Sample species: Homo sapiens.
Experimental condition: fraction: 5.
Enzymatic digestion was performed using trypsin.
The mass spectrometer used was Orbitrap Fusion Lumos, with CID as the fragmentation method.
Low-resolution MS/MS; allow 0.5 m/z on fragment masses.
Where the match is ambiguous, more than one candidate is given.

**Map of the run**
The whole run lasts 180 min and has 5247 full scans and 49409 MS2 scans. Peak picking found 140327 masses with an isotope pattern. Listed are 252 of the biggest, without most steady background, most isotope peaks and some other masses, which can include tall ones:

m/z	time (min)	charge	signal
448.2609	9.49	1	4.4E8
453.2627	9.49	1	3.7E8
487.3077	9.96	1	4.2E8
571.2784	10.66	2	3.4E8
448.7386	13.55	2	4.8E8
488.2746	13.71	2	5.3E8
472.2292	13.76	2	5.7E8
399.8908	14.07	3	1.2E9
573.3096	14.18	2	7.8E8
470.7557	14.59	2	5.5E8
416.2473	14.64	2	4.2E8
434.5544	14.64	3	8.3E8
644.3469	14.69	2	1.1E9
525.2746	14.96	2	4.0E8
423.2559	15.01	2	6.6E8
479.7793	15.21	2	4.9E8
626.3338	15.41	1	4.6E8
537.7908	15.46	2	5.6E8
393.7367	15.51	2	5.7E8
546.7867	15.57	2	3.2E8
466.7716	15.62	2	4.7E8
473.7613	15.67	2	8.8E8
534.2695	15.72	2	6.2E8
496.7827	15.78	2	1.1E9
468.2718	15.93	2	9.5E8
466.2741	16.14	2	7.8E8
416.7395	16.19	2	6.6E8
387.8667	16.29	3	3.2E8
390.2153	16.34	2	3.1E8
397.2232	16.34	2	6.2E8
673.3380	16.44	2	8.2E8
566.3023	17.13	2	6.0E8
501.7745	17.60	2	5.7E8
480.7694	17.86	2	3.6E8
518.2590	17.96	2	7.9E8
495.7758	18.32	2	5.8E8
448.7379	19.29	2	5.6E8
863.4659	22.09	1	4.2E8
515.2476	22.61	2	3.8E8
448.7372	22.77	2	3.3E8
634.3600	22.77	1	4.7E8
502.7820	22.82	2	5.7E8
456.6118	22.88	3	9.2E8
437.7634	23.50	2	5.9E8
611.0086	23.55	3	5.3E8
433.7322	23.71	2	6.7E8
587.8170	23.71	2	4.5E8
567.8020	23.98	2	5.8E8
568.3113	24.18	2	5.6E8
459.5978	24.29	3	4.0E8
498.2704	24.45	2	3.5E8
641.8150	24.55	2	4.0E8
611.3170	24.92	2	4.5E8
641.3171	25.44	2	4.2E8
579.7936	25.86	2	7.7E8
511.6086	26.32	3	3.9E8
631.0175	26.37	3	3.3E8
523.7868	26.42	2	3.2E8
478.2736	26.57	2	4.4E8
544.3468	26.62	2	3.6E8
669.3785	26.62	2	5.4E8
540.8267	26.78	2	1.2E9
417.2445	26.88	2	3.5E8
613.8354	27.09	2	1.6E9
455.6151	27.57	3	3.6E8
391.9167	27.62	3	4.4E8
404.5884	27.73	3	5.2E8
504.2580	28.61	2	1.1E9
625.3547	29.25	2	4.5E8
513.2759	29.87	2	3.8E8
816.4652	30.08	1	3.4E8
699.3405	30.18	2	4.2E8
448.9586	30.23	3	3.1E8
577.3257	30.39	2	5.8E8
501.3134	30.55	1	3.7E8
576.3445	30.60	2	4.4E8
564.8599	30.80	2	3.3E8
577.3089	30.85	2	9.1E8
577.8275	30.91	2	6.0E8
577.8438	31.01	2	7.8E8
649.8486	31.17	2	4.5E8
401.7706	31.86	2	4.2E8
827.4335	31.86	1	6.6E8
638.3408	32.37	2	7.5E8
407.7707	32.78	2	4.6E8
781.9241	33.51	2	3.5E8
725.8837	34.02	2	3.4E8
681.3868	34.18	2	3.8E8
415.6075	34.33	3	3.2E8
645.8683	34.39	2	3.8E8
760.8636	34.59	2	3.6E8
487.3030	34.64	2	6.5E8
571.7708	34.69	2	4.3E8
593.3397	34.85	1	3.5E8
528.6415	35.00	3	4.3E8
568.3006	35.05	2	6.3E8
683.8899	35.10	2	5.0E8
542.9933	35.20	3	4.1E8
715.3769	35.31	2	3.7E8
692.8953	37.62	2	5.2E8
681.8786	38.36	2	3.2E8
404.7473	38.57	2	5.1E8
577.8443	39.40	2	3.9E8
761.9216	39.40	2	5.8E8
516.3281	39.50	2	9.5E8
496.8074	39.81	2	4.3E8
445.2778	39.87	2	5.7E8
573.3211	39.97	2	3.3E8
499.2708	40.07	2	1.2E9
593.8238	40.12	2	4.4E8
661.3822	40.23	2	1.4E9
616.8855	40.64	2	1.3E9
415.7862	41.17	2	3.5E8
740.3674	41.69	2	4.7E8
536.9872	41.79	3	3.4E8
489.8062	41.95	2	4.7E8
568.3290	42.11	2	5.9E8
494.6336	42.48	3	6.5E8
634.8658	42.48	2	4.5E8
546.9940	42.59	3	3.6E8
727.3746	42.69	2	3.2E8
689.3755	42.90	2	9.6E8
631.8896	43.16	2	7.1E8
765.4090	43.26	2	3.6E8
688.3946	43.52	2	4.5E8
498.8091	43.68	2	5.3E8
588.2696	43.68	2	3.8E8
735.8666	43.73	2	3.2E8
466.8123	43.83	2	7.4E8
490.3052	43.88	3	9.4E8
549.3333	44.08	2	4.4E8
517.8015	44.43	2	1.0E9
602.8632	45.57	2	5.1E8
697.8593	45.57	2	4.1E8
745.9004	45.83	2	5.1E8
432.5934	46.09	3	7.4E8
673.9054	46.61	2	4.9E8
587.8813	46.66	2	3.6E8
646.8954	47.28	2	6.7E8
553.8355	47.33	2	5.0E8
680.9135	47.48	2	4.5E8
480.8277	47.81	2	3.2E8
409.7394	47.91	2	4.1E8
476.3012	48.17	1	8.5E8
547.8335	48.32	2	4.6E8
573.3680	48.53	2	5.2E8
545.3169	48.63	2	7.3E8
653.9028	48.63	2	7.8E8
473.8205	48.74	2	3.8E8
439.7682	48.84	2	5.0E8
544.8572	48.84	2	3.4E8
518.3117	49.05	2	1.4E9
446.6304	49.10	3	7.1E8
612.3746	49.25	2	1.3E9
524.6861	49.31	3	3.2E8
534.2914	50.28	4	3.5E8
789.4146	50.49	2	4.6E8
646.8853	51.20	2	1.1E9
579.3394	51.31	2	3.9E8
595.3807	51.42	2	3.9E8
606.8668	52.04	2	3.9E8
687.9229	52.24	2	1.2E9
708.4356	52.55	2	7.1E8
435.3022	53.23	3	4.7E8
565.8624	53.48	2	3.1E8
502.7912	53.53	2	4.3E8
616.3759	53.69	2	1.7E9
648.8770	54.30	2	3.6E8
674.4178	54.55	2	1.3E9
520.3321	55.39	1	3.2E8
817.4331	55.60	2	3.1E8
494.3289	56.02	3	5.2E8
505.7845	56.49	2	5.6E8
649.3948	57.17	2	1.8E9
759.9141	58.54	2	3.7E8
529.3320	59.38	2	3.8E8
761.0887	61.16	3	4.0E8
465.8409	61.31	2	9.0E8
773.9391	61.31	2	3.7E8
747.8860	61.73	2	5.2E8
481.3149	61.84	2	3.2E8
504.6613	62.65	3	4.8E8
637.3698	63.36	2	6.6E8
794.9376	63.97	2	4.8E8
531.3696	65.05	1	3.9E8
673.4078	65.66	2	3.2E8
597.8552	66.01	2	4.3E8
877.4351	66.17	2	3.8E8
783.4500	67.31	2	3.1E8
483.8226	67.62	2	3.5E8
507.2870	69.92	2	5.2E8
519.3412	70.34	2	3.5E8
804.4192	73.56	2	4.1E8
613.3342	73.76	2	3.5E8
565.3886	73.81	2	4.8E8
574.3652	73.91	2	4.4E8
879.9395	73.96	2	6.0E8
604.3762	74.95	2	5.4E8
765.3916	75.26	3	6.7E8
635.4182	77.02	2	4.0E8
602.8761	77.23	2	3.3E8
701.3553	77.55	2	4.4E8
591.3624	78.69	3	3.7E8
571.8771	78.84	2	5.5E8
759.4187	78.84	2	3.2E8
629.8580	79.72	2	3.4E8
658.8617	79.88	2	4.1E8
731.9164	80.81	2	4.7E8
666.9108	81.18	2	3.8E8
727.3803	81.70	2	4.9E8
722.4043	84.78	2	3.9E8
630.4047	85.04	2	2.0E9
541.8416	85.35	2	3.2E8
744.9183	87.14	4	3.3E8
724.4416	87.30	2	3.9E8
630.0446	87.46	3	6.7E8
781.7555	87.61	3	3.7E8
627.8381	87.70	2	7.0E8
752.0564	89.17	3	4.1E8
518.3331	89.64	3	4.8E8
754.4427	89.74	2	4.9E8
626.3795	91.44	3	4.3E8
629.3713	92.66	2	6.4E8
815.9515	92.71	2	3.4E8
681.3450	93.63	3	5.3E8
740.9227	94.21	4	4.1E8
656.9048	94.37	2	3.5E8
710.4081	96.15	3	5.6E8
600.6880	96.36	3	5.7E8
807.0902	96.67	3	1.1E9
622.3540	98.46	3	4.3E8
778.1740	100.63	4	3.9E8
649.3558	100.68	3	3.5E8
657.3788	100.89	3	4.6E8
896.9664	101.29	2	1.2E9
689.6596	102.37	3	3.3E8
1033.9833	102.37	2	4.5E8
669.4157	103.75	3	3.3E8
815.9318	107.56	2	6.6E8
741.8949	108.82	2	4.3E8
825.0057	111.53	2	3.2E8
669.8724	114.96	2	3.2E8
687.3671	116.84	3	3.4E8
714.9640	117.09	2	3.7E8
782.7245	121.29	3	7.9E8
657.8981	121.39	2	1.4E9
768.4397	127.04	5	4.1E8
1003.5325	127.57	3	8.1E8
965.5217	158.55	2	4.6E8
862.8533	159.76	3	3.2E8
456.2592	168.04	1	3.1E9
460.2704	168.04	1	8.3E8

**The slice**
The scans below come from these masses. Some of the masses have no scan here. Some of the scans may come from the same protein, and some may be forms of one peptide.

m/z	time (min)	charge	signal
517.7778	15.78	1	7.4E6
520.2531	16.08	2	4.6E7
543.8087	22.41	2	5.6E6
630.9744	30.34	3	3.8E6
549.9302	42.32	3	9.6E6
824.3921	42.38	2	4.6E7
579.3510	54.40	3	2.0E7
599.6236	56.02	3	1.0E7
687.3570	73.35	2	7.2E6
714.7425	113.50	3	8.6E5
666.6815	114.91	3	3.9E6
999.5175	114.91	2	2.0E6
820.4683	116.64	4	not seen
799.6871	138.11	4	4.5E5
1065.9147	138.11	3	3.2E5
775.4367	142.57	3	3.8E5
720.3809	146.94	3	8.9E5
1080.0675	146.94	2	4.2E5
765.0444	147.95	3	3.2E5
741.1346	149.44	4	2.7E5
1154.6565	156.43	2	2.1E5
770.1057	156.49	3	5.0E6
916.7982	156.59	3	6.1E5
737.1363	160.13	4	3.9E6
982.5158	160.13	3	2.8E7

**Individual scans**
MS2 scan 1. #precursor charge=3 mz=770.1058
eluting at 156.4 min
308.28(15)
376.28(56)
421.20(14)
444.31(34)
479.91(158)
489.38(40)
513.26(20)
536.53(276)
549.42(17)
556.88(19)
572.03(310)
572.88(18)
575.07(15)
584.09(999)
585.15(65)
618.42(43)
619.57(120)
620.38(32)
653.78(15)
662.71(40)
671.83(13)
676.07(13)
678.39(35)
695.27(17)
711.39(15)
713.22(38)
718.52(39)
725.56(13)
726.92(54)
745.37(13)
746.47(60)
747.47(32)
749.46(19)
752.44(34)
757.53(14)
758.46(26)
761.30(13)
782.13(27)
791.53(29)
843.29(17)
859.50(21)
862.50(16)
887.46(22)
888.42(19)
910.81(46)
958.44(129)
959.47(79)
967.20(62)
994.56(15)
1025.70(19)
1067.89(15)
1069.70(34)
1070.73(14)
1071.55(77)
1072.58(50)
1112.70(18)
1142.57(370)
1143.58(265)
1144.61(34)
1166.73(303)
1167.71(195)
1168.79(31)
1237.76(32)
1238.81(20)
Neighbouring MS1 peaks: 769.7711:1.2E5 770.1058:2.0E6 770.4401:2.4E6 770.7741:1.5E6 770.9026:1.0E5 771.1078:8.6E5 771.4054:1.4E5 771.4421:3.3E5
Top hit: (+229.16)-SYFMEAIAPPLLQELK(+229.16), 99%
Protein: Fatty acid synthase (FASN, P49327)
Fragment annotation: {"y8 2+": 584.09, "b8": 1142.57, "b8 2+": 572.03, "y8": 1166.73, "b7 2+": 536.53, "b8 M+1": 1143.58, "y8 M+1": 1167.71, "b6 2+": 479.91, "b6": 958.44, "y9 2+": 619.57, "b6 M+1": 959.47, "b7": 1071.55, "b15 2+": 967.20, "y4": 746.47, "y1": 376.28, "b7 M+1": 1072.58, "y3": 618.42, "y2": 489.38, "y7": 1069.70, "y4 M+1": 747.47, "y9": 1237.76, "b12 2+": 782.13, "b4": 758.46, "b5": 887.46, "y5": 859.50, "y9 M+1": 1238.81, "y7 M+1": 1070.73}

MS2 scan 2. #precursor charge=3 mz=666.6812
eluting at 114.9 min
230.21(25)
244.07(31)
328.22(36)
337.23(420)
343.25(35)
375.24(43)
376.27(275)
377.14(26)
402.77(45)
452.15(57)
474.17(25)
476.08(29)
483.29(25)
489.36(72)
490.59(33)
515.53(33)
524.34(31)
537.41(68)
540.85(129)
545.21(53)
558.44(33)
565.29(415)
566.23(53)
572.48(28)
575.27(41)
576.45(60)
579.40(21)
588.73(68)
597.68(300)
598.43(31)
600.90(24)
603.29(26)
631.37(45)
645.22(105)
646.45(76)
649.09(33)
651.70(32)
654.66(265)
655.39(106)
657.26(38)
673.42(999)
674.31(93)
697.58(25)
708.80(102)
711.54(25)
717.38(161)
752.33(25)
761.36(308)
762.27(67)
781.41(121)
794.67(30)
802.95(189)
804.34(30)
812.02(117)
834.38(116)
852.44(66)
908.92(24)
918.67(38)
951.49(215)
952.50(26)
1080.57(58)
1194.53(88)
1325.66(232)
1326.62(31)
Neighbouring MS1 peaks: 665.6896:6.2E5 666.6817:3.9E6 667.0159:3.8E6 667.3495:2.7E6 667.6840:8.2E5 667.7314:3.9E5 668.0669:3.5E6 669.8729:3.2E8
Top hit: (+229.16)-AC(+47.98)LDTAVENMPSLK(+229.16), 85%
Protein: Fatty acid synthase (FASN, P49327)
Fragment annotation: {"y4": 673.42, "y4 2+": 337.23, "b3": 565.29, "b9 2+": 597.68, "y1": 376.27, "b10": 1325.66, "b7": 951.49, "b13-H2O 2+": 802.95, "y11 2+": 717.38, "b8 2+": 540.85, "b5": 781.41, "b13 2+": 812.02, "b6-H2O": 834.38, "y4-H2O": 655.39, "y11-NH3 2+ or y11-H2O 2+": 708.80, "y4 M+1": 674.31, "b9": 1194.53, "y2": 489.36, "b9-H2O 2+": 588.73, "b6": 852.44, "y3": 576.45, "b8": 1080.57, "b2": 452.15, "b3 M+1": 566.23, "y5 2+": 402.77, "y6": 918.67, "y3-H2O": 558.44, "b10 M+1": 1326.62, "y7 2+": 524.34, "y1 M+1": 377.14, "b7 M+1": 952.50}

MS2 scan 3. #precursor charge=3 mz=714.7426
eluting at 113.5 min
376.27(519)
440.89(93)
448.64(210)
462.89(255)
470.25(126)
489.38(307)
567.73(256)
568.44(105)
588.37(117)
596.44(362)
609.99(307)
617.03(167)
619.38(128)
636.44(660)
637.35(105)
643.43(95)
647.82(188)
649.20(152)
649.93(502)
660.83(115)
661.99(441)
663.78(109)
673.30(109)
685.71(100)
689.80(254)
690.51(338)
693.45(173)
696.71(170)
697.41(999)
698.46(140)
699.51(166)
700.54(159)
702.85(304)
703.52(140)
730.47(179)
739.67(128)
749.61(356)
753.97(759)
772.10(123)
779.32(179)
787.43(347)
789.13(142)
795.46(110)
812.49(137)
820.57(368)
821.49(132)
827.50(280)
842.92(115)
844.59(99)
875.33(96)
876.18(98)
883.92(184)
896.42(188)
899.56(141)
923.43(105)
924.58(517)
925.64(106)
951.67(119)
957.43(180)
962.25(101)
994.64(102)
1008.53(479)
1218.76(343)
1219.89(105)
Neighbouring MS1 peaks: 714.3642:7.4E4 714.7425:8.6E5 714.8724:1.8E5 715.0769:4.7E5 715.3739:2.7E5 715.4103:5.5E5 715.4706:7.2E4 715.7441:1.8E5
Top hit: (+229.16)-DLSQNHPLGMAIFLK(+229.16), 99%
Protein: Fatty acid synthase (FASN, P49327)
Fragment annotation: {"b11 2+": 697.41, "b12 2+": 753.97, "y3": 636.44, "y1": 376.27, "b6": 924.58, "y7": 1008.53, "b10 2+": 661.99, "y5": 820.57, "b9 2+": 596.44, "y4": 749.61, "b5": 787.43, "y9": 1218.76, "y2": 489.38, "y9 2+": 609.99, "b13 2+": 827.50, "b8 2+": 567.73, "b6 2+": 462.89, "b14 2+": 883.92, "y14 2+": 899.56, "y5 M+1": 821.49, "y3-NH3": 619.38, "y6": 951.67, "y13 2+": 842.92, "b4": 673.30, "b6 M+1": 925.64, "y3 M+1": 637.35, "y9 M+1": 1219.89}

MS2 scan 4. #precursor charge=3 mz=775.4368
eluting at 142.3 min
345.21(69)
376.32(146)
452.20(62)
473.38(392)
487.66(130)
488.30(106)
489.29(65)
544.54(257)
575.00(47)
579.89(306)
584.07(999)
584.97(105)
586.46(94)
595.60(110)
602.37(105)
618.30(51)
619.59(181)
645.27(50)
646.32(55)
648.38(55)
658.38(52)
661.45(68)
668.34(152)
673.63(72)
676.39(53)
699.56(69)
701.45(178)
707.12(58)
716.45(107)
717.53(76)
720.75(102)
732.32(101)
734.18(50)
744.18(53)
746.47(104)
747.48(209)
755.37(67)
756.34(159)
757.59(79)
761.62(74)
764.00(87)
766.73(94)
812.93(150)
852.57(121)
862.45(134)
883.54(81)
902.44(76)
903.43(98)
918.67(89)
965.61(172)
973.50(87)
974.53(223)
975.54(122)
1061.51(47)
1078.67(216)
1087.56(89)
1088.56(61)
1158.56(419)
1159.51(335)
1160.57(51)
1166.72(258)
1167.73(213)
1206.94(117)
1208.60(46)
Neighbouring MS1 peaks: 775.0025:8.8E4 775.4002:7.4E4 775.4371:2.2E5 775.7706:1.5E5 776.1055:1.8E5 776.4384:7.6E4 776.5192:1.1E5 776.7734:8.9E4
Compared with scan 1, this peptide measures about 15.99 Da heavier. Recurring here: scan 1's y1, y3, y4, y8 and y8 2+. Shifted by that mass, divided by the ion's charge: scan 1's b5 to 903.43, b6 to 974.53, b7 to 1087.56, b8 to 1158.56, b8 2+ to 579.89.
Top hit: (+229.16)-SYFM(+15.99)EAIAPPLLQELK(+229.16), 99%
Protein: Fatty acid synthase (FASN, P49327)
Fragment annotation: {"y8 2+": 584.07, "b8": 1158.56, "b8 M+1": 1159.51, "b8 2+": 579.89, "y8": 1166.72, "b6": 974.53, "y8 M+1": 1167.73, "y9 2+ or b9-H2O 2+": 619.59, "b4-H2O": 756.34, "y1": 376.32, "b6 M+1": 975.54, "y4": 746.47, "b5": 903.43, "b7": 1087.56, "b14 2+": 918.67, "b7 M+1": 1088.56, "y3": 618.30, "y8-H2O 2+": 575.00}

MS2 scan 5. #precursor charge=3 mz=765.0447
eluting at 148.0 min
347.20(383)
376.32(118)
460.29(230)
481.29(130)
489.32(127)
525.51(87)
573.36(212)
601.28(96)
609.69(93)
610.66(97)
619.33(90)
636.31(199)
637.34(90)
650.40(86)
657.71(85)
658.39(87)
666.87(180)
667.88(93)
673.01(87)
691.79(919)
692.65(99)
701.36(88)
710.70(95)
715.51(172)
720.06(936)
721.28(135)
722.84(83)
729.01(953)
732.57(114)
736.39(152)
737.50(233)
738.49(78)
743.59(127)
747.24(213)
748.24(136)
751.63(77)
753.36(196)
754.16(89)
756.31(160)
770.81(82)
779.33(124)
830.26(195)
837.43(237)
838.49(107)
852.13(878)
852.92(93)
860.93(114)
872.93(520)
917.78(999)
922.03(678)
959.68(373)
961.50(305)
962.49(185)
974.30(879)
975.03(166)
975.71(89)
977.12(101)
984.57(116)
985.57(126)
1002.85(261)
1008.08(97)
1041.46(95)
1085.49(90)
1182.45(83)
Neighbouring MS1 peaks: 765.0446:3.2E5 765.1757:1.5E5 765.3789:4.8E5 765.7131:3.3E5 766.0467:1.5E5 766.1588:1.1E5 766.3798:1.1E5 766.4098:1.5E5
Top hit: (+229.16)-QMFEPVSC(+57.02)TFTYLLGDR, 99%
Protein: Persulfide dioxygenase ETHE1, mitochondrial (ETHE1, O95571)
Fragment annotation: {"b13 2+": 917.78, "b10 2+": 729.01, "b10-H2O 2+": 720.06, "b14 2+": 974.30, "b12-H2O 2+": 852.13, "y3": 347.20, "b6": 961.50, "y7": 837.43, "y4": 460.29, "y5": 573.36, "b3": 636.31, "b6 M+1": 962.49, "y11 2+": 666.87, "y6": 736.39, "b2": 489.32, "b11 2+": 779.33, "y8": 984.57, "b12 2+": 860.93, "y7 M+1": 838.49, "y9": 1085.49, "b3 M+1": 637.34, "b3-NH3": 619.33}

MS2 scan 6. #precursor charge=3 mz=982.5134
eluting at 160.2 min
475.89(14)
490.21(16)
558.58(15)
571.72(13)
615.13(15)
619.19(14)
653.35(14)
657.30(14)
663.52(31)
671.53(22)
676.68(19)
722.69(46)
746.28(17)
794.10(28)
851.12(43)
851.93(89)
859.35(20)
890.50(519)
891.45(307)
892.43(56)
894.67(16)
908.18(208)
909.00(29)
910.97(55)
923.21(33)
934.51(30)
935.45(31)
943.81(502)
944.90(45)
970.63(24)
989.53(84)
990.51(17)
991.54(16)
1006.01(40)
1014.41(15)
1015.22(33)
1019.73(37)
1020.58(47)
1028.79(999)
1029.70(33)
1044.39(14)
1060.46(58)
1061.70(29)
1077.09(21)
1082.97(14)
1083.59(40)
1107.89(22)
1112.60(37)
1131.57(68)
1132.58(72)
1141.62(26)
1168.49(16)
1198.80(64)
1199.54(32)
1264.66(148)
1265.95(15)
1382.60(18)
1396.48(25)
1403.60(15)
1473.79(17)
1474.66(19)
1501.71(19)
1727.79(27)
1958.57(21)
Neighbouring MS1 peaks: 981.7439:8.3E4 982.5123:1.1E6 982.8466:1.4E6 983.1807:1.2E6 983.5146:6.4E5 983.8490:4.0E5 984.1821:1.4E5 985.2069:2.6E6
Top hit: (+229.16)-HSQDLAFLSMLNDIAAVPATAMPFR, 99%
Protein: Fatty acid synthase (FASN, P49327)
Fragment annotation: {"b17 2+": 1028.79, "y8": 890.50, "b15 2+": 943.81, "y8 M+1": 891.45, "b14 2+": 908.18, "y9": 989.53, "y11": 1131.57, "b21 2+": 1198.80, "y10": 1060.46, "b19 2+": 1112.60, "b17-H2O 2+": 1019.73, "b15-H2O 2+": 934.51, "b8": 1141.62, "b18 2+": 1077.09, "y16 2+": 859.35, "y14 M+1": 1474.66, "y14": 1473.79, "y9 M+1": 990.51}

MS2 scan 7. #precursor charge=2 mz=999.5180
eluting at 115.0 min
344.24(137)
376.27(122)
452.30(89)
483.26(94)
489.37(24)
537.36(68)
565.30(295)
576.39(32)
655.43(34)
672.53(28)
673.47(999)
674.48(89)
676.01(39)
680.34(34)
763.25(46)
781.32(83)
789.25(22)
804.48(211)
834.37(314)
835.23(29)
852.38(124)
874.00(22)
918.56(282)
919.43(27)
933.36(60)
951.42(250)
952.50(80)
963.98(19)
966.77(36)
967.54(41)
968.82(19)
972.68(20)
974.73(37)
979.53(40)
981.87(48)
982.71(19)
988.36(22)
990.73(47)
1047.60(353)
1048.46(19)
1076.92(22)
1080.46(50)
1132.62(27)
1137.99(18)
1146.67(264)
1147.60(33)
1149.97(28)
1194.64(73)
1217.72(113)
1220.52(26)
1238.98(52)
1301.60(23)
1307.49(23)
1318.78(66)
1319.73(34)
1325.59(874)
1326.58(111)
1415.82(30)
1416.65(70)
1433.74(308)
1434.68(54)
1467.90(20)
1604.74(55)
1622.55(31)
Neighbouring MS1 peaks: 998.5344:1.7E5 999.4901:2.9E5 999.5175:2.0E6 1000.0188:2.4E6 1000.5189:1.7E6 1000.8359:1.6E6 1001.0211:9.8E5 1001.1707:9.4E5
The same neutral mass as scan 2, in a different charge state and at about the same time. Shared peaks include that scan's b8, b9, b10, y1, y2, y3, y4 and y6.
Top hit: (+229.16)-AC(+47.98)LDTAVENMPSLK(+229.16), 90%
Protein: Fatty acid synthase (FASN, P49327)
Fragment annotation: {"y4": 673.47, "b10": 1325.59, "y7": 1047.60, "b6-H2O": 834.37, "y11": 1433.74, "b3": 565.30, "y6": 918.56, "y8": 1146.67, "b7": 951.42, "y5": 804.48, "b6": 852.38, "y1": 376.27, "y9": 1217.72, "b10 M+1": 1326.58, "b2": 452.30, "y4 M+1": 674.48, "b5": 781.32, "b7 M+1": 952.50, "b9": 1194.64, "y11-NH3": 1416.65, "a3": 537.36, "y10": 1318.78, "b13-H2O": 1604.74, "y11 M+1": 1434.68, "b8": 1080.46, "b5-H2O": 763.25, "y10 M+1": 1319.73, "y4-H2O": 655.43, "b4": 680.34, "y8 M+1": 1147.60, "y3": 576.39, "y11-H2O": 1415.82, "b6-H2O M+1": 835.23, "y6 M+1": 919.43, "y2": 489.37, "y7 M+1": 1048.46}

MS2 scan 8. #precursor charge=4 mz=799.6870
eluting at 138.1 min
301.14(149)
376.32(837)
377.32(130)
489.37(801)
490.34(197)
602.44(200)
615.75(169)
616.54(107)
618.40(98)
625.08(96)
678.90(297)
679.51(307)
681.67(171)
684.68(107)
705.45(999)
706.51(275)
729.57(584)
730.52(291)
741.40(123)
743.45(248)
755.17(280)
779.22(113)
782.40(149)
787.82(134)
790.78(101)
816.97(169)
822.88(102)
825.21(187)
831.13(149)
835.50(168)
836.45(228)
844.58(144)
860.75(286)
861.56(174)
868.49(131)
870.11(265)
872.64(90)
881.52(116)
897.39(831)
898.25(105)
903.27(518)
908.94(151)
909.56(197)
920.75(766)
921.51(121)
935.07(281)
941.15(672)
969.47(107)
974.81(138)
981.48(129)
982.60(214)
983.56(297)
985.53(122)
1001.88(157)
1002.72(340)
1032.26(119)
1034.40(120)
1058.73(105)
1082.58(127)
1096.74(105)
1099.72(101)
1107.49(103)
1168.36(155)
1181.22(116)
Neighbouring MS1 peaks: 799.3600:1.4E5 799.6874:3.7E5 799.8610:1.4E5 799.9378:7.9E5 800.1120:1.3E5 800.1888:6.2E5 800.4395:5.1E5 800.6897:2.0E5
Top hit: (+229.16)-APPPLPPVYSMETETPTAEDIQLLK(+229.16), 99%
Protein: Serine/threonine-protein phosphatase 2A 56 kDa regulatory subunit delta isoform (PPP2R5D, Q14738)
Fragment annotation: {"b5": 705.45, "y1": 376.32, "y2": 489.37, "b15 2+": 920.75, "y11 2+": 729.57, "y10 2+": 678.90, "y4": 730.52, "b12 2+": 755.17, "b5 M+1": 706.51, "b14 2+": 870.11, "y3": 602.44, "y2 M+1": 490.34, "y14 2+": 908.94, "b1": 301.14, "y13 2+": 844.58, "y15 2+": 974.81, "y1 M+1": 377.32, "b7-H2O": 881.52, "b16 2+": 969.47, "y17 2+": 1099.72}

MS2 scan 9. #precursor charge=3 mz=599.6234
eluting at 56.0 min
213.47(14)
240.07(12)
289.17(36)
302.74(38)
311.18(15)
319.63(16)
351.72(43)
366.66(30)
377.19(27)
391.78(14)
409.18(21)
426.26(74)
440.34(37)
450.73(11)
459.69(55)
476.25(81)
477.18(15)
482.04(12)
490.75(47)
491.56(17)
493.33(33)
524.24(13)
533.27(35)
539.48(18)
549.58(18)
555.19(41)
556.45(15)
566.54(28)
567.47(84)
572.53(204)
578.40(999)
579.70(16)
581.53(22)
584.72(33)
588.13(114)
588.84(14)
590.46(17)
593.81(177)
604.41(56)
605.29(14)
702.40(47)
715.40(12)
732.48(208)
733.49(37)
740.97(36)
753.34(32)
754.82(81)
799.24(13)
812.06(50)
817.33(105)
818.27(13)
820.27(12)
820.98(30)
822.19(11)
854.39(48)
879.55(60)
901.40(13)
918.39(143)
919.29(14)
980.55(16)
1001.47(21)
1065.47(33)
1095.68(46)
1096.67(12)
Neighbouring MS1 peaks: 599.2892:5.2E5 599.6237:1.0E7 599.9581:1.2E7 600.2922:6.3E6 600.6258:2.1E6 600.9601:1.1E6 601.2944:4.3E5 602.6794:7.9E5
Top hit: (+229.16)-FVQQFTDM(+15.99)EHNR, 99%
Protein: Fatty acid synthase (FASN, P49327)
Fragment annotation: {"b4": 732.48, "parent-H2O 3+": 593.81, "y7": 918.39, "y6": 817.33, "b2": 476.25, "b10 2+": 754.82, "y3": 426.26, "b5": 879.55, "b3": 604.41, "y7 2+": 459.69, "b11 2+": 812.06, "y5": 702.40, "b6 2+": 490.75, "b7": 1095.68, "y5 2+": 351.72, "y4": 555.19, "b4 M+1": 733.49, "y2": 289.17, "y8 2+": 533.27, "y8": 1065.47, "b1": 377.19, "b6": 980.55, "b2 M+1": 477.18, "b3 M+1": 605.29, "y7 M+1": 919.29, "y6 M+1": 818.27, "b7 M+1": 1096.67}

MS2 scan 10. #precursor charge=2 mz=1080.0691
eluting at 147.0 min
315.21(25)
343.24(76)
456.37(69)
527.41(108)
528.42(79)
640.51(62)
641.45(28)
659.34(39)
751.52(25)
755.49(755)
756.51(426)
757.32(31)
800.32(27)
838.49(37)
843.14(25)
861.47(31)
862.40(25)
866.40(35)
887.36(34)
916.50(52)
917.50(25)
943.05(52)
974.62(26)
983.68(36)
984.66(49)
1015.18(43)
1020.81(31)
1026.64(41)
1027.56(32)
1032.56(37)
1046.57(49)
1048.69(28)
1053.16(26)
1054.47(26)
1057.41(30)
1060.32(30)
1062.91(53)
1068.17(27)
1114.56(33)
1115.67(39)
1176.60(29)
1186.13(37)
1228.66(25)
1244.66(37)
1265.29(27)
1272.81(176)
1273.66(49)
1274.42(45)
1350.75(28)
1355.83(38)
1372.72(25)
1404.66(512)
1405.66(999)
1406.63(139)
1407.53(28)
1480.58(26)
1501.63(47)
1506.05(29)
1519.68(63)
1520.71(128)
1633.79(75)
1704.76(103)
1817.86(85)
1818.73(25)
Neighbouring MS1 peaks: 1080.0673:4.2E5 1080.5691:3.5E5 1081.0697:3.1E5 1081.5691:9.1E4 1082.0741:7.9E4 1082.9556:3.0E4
Top hit: (+229.16)-LLALDPMMEQEIEEIR, 99%
Protein: Serine/threonine-protein kinase 4 (STK4, Q13043)
Fragment annotation: {"b5": 755.49, "y11": 1404.66, "b5 M+1": 756.51, "b3": 527.41, "b1": 343.24, "b2": 456.37, "y12": 1519.68, "b4": 640.51, "y7": 916.50, "y12-H2O": 1501.63, "y5": 659.34, "b7": 983.68, "b8": 1114.56, "y9": 1176.60, "y7 M+1": 917.50, "a1": 315.21}

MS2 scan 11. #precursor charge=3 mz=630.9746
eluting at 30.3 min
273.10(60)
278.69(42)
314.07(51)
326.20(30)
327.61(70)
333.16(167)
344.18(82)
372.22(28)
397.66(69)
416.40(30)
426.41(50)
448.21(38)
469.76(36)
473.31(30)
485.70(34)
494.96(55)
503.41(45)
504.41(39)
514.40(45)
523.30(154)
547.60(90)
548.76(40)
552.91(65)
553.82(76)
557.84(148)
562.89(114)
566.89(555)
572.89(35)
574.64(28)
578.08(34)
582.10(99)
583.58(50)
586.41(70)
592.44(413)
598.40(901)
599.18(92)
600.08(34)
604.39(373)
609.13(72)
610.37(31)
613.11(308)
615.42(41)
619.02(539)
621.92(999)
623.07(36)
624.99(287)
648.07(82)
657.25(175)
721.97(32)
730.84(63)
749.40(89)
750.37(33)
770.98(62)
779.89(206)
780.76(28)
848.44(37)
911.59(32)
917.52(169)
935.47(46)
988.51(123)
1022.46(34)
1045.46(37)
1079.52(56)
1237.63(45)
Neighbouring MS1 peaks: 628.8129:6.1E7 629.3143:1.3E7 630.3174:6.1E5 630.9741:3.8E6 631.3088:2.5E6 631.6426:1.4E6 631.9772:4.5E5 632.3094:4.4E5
Top hit: (+229.16)-S(+79.97)RTASGSSVTSLDGTR, 80%; or (+229.16)-SRT(+79.97)ASGSSVTSLDGTR, 15%
Protein: Protein NDRG1 (NDRG1, Q92597)
Fragment annotation, taking the likeliest candidate: {"b10 2+": 621.92, "parent-H3PO4 3+": 598.40, "y13 2+": 619.02, "parent-H2O 3+": 624.99, "b13 2+": 779.89, "b11-NH3 2+ or b11-H2O 2+": 657.25, "y9-H2O": 917.52, "y3": 333.16, "b9-H2O 2+": 562.89, "y7": 749.40, "y6": 648.07, "b13-H3PO4 2+": 730.84, "y11": 1079.52, "y9": 935.47, "y13": 1237.63, "b3-H3PO4 2+": 278.69, "y4": 448.21, "y8": 848.44, "y10": 1022.46, "y7 M+1": 750.37, "b8-H3PO4 2+": 473.31}

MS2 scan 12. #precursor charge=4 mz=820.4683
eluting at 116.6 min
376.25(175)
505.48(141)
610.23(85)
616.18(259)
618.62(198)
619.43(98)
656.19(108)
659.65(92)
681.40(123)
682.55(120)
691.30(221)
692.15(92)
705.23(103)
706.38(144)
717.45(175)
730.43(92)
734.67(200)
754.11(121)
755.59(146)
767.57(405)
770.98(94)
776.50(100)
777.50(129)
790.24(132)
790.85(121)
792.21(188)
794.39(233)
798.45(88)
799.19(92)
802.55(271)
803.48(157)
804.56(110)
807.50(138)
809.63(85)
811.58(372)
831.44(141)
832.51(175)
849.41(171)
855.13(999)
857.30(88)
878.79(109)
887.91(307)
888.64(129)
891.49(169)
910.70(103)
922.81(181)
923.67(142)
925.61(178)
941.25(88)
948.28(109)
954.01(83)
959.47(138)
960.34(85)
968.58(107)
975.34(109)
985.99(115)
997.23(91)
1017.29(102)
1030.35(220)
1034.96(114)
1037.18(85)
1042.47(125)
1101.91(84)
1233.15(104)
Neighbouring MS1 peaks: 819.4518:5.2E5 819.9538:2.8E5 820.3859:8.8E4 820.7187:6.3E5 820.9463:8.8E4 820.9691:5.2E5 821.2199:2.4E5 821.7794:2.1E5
Top hit: (+229.16)-K(+229.16)LDEDSLTK(+229.16)QPEEVFDVLEK(+229.16), 98%
Protein: Serine/threonine-protein kinase 4 (STK4, Q13043)
Fragment annotation: {"b16 3+": 855.13, "b14 3+": 767.57, "b17 3+": 887.91, "y5": 832.51, "y1": 376.25, "y4": 717.45, "y17 2+": 1233.15}

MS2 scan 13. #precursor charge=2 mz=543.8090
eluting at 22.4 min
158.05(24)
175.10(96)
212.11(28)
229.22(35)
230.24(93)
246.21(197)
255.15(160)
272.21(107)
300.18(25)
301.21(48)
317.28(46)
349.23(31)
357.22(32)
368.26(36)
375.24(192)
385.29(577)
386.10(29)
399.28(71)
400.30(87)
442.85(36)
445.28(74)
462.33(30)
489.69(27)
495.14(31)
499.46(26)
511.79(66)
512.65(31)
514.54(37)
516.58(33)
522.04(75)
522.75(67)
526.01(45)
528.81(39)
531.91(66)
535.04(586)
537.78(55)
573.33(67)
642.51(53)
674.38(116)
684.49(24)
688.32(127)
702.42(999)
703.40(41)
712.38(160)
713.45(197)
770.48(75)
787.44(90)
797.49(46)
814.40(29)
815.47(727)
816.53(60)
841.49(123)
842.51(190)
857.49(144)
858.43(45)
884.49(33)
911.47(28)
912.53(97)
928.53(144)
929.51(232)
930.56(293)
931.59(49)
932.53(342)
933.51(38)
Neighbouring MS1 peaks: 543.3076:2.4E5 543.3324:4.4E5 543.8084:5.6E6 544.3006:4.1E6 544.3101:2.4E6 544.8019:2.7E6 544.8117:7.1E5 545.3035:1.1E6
Top hit: (+229.16)-SQQELPR, 99%
Protein: Fatty acid synthase (FASN, P49327)
Fragment annotation: {"b4": 702.42, "b5": 815.47, "parent-H2O 2+": 535.04, "y3": 385.29, "y2-NH3": 255.15, "a4": 674.38, "y2": 272.21, "b6": 912.53, "y1": 175.10, "a5": 787.44, "y6": 770.48, "b2": 445.28, "b3": 573.33, "b5 M+1": 816.53, "y5": 642.51, "b1": 317.28, "b5-H2O": 797.49, "b4 M+1": 703.40, "y3-NH3": 368.26, "a6": 884.49, "y3 M+1": 386.10, "y1-NH3": 158.05}

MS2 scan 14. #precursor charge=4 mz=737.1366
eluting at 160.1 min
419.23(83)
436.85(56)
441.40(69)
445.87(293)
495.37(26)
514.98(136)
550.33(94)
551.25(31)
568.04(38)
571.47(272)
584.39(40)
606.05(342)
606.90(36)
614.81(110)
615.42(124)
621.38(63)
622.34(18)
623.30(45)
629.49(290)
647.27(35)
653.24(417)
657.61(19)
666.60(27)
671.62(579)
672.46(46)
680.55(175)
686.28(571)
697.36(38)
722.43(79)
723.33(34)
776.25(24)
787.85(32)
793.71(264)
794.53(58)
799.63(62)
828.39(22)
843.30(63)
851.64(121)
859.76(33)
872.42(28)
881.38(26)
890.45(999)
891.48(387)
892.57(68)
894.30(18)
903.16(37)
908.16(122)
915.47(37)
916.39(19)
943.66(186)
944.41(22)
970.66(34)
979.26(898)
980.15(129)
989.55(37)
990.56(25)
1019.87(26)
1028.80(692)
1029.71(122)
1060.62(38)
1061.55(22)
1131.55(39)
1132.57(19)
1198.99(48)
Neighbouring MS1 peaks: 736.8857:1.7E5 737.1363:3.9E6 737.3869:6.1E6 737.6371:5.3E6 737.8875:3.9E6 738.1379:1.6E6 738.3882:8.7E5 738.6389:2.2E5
Same neutral mass as scan 6, at another charge and at about the same time. Recurring here: that scan's b14 2+, b15 2+, b17 2+, y8, y9, y10, y11 and y16 2+.
Top hit: (+229.16)-HSQDLAFLSMLNDIAAVPATAMPFR, 99%
Protein: Fatty acid synthase (FASN, P49327)
Fragment annotation: {"y8": 890.45, "b16 2+": 979.26, "b17 2+": 1028.80, "y13-H2O 2+ or b10-H2O 2+": 671.62, "y8 M+1": 891.48, "y8 2+": 445.87, "b8 2+": 571.47, "b15 2+": 943.66, "y13 2+ or b10 2+": 680.55, "b7 2+": 514.98, "b14 2+": 908.16, "b13 2+": 851.64, "b9 2+": 614.81, "y4": 550.33, "y3": 419.23, "y6": 722.43, "y5": 621.38, "y11": 1131.55, "y10": 1060.62, "b4": 697.36, "y9": 989.55, "y17 2+": 903.16, "y6 M+1": 723.33, "y16 2+": 859.76, "y4 M+1": 551.25, "y8-H2O": 872.42, "b6": 881.38, "y9 M+1": 990.56, "y10 M+1": 1061.55, "y11 M+1": 1132.57, "y5 M+1": 622.34}

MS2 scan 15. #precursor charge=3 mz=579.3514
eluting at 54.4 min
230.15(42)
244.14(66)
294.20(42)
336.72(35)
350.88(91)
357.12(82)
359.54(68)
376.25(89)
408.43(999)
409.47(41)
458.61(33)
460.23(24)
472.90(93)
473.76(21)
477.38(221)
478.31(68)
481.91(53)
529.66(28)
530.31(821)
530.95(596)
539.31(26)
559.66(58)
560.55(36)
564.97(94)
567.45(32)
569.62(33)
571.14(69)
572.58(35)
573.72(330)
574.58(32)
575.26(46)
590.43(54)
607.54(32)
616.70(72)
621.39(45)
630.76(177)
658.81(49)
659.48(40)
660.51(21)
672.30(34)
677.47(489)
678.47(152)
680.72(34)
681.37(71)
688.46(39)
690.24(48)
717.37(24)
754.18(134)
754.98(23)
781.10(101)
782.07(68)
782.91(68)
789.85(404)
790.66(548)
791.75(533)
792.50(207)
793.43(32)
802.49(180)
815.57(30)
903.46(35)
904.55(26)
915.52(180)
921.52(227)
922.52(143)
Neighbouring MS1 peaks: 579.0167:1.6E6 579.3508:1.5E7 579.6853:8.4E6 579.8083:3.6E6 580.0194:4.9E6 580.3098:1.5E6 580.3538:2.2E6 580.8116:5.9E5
Top hit: (+229.16)-K(+229.16)LDEDSLTK(+229.16), 99%
Protein: Serine/threonine-protein kinase 4 (STK4, Q13043)
Fragment annotation: {"b3 2+": 408.43, "b5 2+": 530.31, "y4": 677.47, "y6": 921.52, "y2": 477.38, "y5": 792.50, "b7 2+": 630.76, "y4 M+1": 678.47, "y6 M+1": 922.52, "b6-H2O 2+": 564.97, "b4 2+": 472.90, "b2 2+": 350.88, "y1": 376.25, "y2 M+1": 478.31, "y3": 590.43, "y4-H2O": 659.48, "y5 M+1": 793.43, "b3": 815.57, "y4-H2O M+1": 660.51}

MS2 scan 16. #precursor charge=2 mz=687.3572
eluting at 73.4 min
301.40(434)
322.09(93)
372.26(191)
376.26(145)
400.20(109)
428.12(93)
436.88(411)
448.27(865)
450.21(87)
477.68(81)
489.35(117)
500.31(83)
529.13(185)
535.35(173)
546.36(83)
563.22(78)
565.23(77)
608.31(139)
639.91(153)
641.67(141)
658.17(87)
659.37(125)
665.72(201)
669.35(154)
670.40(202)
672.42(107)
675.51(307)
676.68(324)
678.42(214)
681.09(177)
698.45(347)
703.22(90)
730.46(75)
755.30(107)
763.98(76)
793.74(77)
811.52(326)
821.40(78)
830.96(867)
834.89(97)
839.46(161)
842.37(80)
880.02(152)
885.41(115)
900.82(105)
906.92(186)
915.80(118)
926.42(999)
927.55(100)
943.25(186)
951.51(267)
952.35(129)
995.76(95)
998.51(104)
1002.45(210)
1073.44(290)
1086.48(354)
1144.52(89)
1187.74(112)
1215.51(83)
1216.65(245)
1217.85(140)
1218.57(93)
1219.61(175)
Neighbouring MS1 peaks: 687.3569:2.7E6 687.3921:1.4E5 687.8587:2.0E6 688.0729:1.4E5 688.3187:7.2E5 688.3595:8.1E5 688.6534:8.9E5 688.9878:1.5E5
Top hit: (+229.16)-AAYYIDC(+57.02)IR, 99%
Protein: Fatty acid synthase (FASN, P49327)
Fragment annotation: {"b6": 926.42, "y3": 448.27, "b1": 301.40, "b7": 1086.48, "b4": 698.45, "b5": 811.52, "y5": 676.68, "y8": 1073.44, "parent-H2O 2+": 678.42, "y7": 1002.45, "b2": 372.26, "b3": 535.35, "y6": 839.46, "y5-NH3": 659.37, "b6 M+1": 927.55, "y6-H2O": 821.40, "y4": 563.22}

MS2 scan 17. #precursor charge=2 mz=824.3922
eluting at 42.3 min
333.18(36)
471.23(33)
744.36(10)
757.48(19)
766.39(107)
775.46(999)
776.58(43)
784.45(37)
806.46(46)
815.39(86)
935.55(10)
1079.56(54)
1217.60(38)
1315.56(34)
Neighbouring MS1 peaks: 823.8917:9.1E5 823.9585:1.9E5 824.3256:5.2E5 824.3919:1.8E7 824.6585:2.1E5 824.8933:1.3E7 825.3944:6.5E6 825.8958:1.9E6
Top hit: (+229.16)-TAS(+79.97)GSSVTSLDGTR, 45%; or (+229.16)-T(+79.97)ASGSSVTSLDGTR, 15%
Protein: Protein NDRG1 (NDRG1, Q92597), if the peptide is right
Fragment annotation, taking the likeliest candidate: {"parent-H3PO4 2+": 775.46, "parent-H2O 2+": 815.39, "y11": 1079.56, "b11-H3PO4": 1217.60, "y3": 333.18, "b11": 1315.56, "b3-H3PO4": 471.23, "y9": 935.55}

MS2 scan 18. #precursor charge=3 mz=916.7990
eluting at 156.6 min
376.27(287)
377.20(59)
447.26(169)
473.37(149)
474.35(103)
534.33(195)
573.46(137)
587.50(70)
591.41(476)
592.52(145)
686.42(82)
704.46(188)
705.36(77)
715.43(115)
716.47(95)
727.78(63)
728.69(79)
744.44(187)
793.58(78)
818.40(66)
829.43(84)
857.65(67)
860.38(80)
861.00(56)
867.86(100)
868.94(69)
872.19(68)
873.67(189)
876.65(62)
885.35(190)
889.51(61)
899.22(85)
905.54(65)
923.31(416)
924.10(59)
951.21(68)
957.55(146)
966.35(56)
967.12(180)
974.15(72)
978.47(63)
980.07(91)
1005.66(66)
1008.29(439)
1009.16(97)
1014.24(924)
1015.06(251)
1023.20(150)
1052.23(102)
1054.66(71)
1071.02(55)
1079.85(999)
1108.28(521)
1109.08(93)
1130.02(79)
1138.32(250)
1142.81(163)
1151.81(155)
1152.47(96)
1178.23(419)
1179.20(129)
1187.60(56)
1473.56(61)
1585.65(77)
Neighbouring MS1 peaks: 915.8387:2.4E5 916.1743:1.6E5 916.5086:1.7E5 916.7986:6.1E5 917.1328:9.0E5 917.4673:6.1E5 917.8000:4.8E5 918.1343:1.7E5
Top hit: (+229.16)-DNWVSFMDTM(+15.99)LQMSILGSAK(+229.16), 40%; or (+229.16)-DNWVSFM(+15.99)DTMLQMSILGSAK(+229.16), 35%; or (+229.16)-DNWVSFMDTMLQM(+15.99)SILGSAK(+229.16), 20%
Protein: Fatty acid synthase (FASN, P49327)
Fragment annotation, taking the likeliest candidate: {"b16 2+": 1079.85, "b15-H2O 2+": 1014.24, "b17 2+": 1108.28, "y4": 591.41, "b19-H2O 2+": 1178.23, "b13 2+": 923.31, "y1": 376.27, "y3": 534.33, "y5": 704.46, "b4": 744.44, "y2": 447.26, "b18-H2O 2+": 1142.81, "b18 2+": 1151.81, "b15 2+": 1023.20, "b14-H2O 2+": 957.55, "y4 M+1": 592.52, "y5-H2O": 686.42, "b11 2+": 793.58, "b11": 1585.65, "y5 M+1": 705.36, "b12 2+": 857.65, "b10-H2O 2+": 727.78, "b6": 978.47, "y1 M+1": 377.20, "b14 2+": 966.35}

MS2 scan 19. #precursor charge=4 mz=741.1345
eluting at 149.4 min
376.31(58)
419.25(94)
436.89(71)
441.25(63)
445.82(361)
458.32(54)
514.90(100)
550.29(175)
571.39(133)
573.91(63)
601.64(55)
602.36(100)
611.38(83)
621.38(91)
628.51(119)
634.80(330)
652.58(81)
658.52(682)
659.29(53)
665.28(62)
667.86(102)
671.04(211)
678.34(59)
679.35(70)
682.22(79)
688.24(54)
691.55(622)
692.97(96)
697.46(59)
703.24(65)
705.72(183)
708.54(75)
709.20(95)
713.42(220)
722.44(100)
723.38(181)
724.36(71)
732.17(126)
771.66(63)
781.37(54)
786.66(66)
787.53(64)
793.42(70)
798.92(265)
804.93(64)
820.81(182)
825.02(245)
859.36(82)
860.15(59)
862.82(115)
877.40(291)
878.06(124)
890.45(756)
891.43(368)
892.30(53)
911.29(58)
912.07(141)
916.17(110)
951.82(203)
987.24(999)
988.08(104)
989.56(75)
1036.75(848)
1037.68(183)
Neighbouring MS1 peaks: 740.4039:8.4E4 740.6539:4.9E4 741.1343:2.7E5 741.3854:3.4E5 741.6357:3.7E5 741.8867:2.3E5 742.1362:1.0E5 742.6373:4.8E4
Against scan 6, this peptide measures about 15.99 Da heavier. Shared peaks include scan 6's y8 and y9. Shifted by that mass, divided by the ion's charge: that scan's b14 2+ to 916.17, b15 2+ to 951.82, b17 2+ to 1036.75.
Top hit: (+229.16)-HSQDLAFLSM(+15.99)LNDIAAVPATAMPFR, 99%
Protein: Fatty acid synthase (FASN, P49327)
Fragment annotation: {"b16 2+": 987.24, "b17 2+": 1036.75, "y8": 890.45, "y8 M+1": 891.43, "y8 2+": 445.82, "b15 2+": 951.82, "y4": 550.29, "b8 2+": 571.39, "b14 2+": 916.17, "y6": 722.44, "b7 2+": 514.90, "y3": 419.25, "y5": 621.38, "b13 2+": 859.36, "y9": 989.56, "b6 2+": 441.25, "b4": 697.46}

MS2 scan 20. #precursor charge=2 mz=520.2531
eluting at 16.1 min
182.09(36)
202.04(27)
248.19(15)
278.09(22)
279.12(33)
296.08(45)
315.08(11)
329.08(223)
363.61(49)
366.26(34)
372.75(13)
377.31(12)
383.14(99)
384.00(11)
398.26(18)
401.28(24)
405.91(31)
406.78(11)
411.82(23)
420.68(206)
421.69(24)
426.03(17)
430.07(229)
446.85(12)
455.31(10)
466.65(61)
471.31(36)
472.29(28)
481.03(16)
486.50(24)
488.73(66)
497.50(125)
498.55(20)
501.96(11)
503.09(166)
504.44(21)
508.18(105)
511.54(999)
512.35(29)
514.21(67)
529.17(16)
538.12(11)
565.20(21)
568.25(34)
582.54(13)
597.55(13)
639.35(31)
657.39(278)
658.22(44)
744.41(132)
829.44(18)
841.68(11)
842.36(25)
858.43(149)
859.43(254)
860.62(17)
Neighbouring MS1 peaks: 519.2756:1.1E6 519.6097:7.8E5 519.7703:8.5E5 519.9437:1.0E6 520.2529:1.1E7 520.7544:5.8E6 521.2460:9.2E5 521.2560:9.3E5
Top hit: (+229.16)-GNAGQSNY, 99%
Protein: Fatty acid synthase (FASN, P49327)
Fragment annotation: {"parent-H2O 2+": 511.54, "b5": 657.39, "b7": 858.43, "b6": 744.41, "y3": 383.14, "y2": 296.08, "b5 M+1": 658.22, "y1": 182.09, "y5": 568.25, "y2-NH3": 279.12, "b3": 472.29, "b2": 401.28, "y2-H2O": 278.09, "y3 M+1": 384.00}

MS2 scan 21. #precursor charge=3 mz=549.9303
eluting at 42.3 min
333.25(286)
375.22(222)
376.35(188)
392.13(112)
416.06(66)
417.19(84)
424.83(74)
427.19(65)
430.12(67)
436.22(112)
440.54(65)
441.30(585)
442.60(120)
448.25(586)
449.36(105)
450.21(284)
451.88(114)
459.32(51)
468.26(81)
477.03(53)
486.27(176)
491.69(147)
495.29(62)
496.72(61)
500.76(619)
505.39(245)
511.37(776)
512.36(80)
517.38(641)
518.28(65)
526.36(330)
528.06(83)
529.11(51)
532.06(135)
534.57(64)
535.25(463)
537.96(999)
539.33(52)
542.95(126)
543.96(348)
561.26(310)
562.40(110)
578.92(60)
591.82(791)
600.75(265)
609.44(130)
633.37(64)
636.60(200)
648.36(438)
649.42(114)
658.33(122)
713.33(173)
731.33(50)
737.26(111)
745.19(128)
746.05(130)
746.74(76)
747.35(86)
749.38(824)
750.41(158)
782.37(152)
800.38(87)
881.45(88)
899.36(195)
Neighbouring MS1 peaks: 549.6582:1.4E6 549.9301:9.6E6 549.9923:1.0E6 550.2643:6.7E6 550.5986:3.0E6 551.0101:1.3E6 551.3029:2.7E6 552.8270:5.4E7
Top hit: (+229.16)-TAS(+79.97)GSSVTSLDGTR, 65%; or (+229.16)-TASGS(+79.97)SVTSLDGTR, 15%; or (+229.16)-T(+79.97)ASGSSVTSLDGTR, 10%; or (+229.16)-TASGSS(+79.97)VTSLDGTR, 5%
Protein: Protein NDRG1 (NDRG1, Q92597)
Fragment annotation, taking the likeliest candidate: {"y7": 749.38, "b10-H2O 2+": 591.82, "parent-H3PO4 3+": 517.38, "b8 2+": 500.76, "y4": 448.25, "b7-H2O 2+": 441.30, "b9-H2O 2+": 535.25, "y6": 648.36, "parent-H2O 3+": 543.96, "y5": 561.26, "y3": 333.25, "b7 2+": 450.21, "b10 2+": 600.75, "y7 2+": 375.22, "b7": 899.36, "b5": 713.33, "y7 M+1": 750.41, "b6-H2O": 782.37, "b11-H3PO4 2+": 609.44, "b11 2+": 658.33, "b8-H3PO4 2+": 451.88, "y6 M+1": 649.42, "y5 M+1": 562.40, "y4 M+1": 449.36, "b7-H2O": 881.45, "b6": 800.38, "y9 2+": 468.26, "y8 2+": 424.83, "b9-H3PO4 2+": 495.29}

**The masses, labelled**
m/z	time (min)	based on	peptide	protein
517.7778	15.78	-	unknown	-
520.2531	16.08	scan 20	(+229.16)-GNAGQSNY	FASN
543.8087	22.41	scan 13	(+229.16)-SQQELPR	FASN
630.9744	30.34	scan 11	(+229.16)-S(+79.97)RTASGSSVTSLDGTR (site uncertain)	NDRG1
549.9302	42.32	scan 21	(+229.16)-TAS(+79.97)GSSVTSLDGTR (site uncertain)	NDRG1
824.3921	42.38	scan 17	(+229.16)-TAS(+79.97)GSSVTSLDGTR (only a guess)	NDRG1, if the peptide is right
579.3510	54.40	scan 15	(+229.16)-K(+229.16)LDEDSLTK(+229.16)	STK4
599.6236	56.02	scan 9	(+229.16)-FVQQFTDM(+15.99)EHNR	FASN
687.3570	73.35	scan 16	(+229.16)-AAYYIDC(+57.02)IR	FASN
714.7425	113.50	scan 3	(+229.16)-DLSQNHPLGMAIFLK(+229.16)	FASN
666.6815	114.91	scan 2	(+229.16)-AC(+47.98)LDTAVENMPSLK(+229.16)	FASN
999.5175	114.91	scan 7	(+229.16)-AC(+47.98)LDTAVENMPSLK(+229.16)	FASN
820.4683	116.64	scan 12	(+229.16)-K(+229.16)LDEDSLTK(+229.16)QPEEVFDVLEK(+229.16)	STK4
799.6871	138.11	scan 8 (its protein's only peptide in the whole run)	(+229.16)-APPPLPPVYSMETETPTAEDIQLLK(+229.16)	PPP2R5D (rests on one peptide)
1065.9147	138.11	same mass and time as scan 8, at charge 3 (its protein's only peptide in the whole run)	(+229.16)-APPPLPPVYSMETETPTAEDIQLLK(+229.16)	PPP2R5D (rests on one peptide)
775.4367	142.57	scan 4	(+229.16)-SYFM(+15.99)EAIAPPLLQELK(+229.16)	FASN
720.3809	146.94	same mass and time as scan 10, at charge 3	(+229.16)-LLALDPMMEQEIEEIR	STK4
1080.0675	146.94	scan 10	(+229.16)-LLALDPMMEQEIEEIR	STK4
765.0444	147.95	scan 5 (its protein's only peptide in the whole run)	(+229.16)-QMFEPVSC(+57.02)TFTYLLGDR	ETHE1 (rests on one peptide)
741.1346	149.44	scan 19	(+229.16)-HSQDLAFLSM(+15.99)LNDIAAVPATAMPFR	FASN
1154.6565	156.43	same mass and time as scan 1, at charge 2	(+229.16)-SYFMEAIAPPLLQELK(+229.16)	FASN
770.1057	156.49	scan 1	(+229.16)-SYFMEAIAPPLLQELK(+229.16)	FASN
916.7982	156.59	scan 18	(+229.16)-DNWVSFMDTM(+15.99)LQMSILGSAK(+229.16) (site uncertain)	FASN
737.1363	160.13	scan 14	(+229.16)-HSQDLAFLSMLNDIAAVPATAMPFR	FASN
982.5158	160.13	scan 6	(+229.16)-HSQDLAFLSMLNDIAAVPATAMPFR	FASN

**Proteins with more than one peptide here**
- Scans 1, 2, 3, 4, 6, 7, 9, 13, 14, 16, 18, 19 and 20: 9 peptides of Fatty acid synthase (FASN, P49327). These scans cover residues 444-468, 684-699, 1024-1043, 1174-1180, 1226-1239, 1773-1787, 2027-2034, 2286-2294 and 2371-2382 of its 2511 residues.
- Scans 10, 12 and 15: 3 peptides of Serine/threonine-protein kinase 4 (STK4, Q13043). These scans cover residues 16-35 and 448-463 of its 487 residues.
- Scans 11 and 21: 2 peptides of Protein NDRG1 (NDRG1, Q92597). These scans cover residues 326-341 of its 394 residues. Scan 17 may belong here too.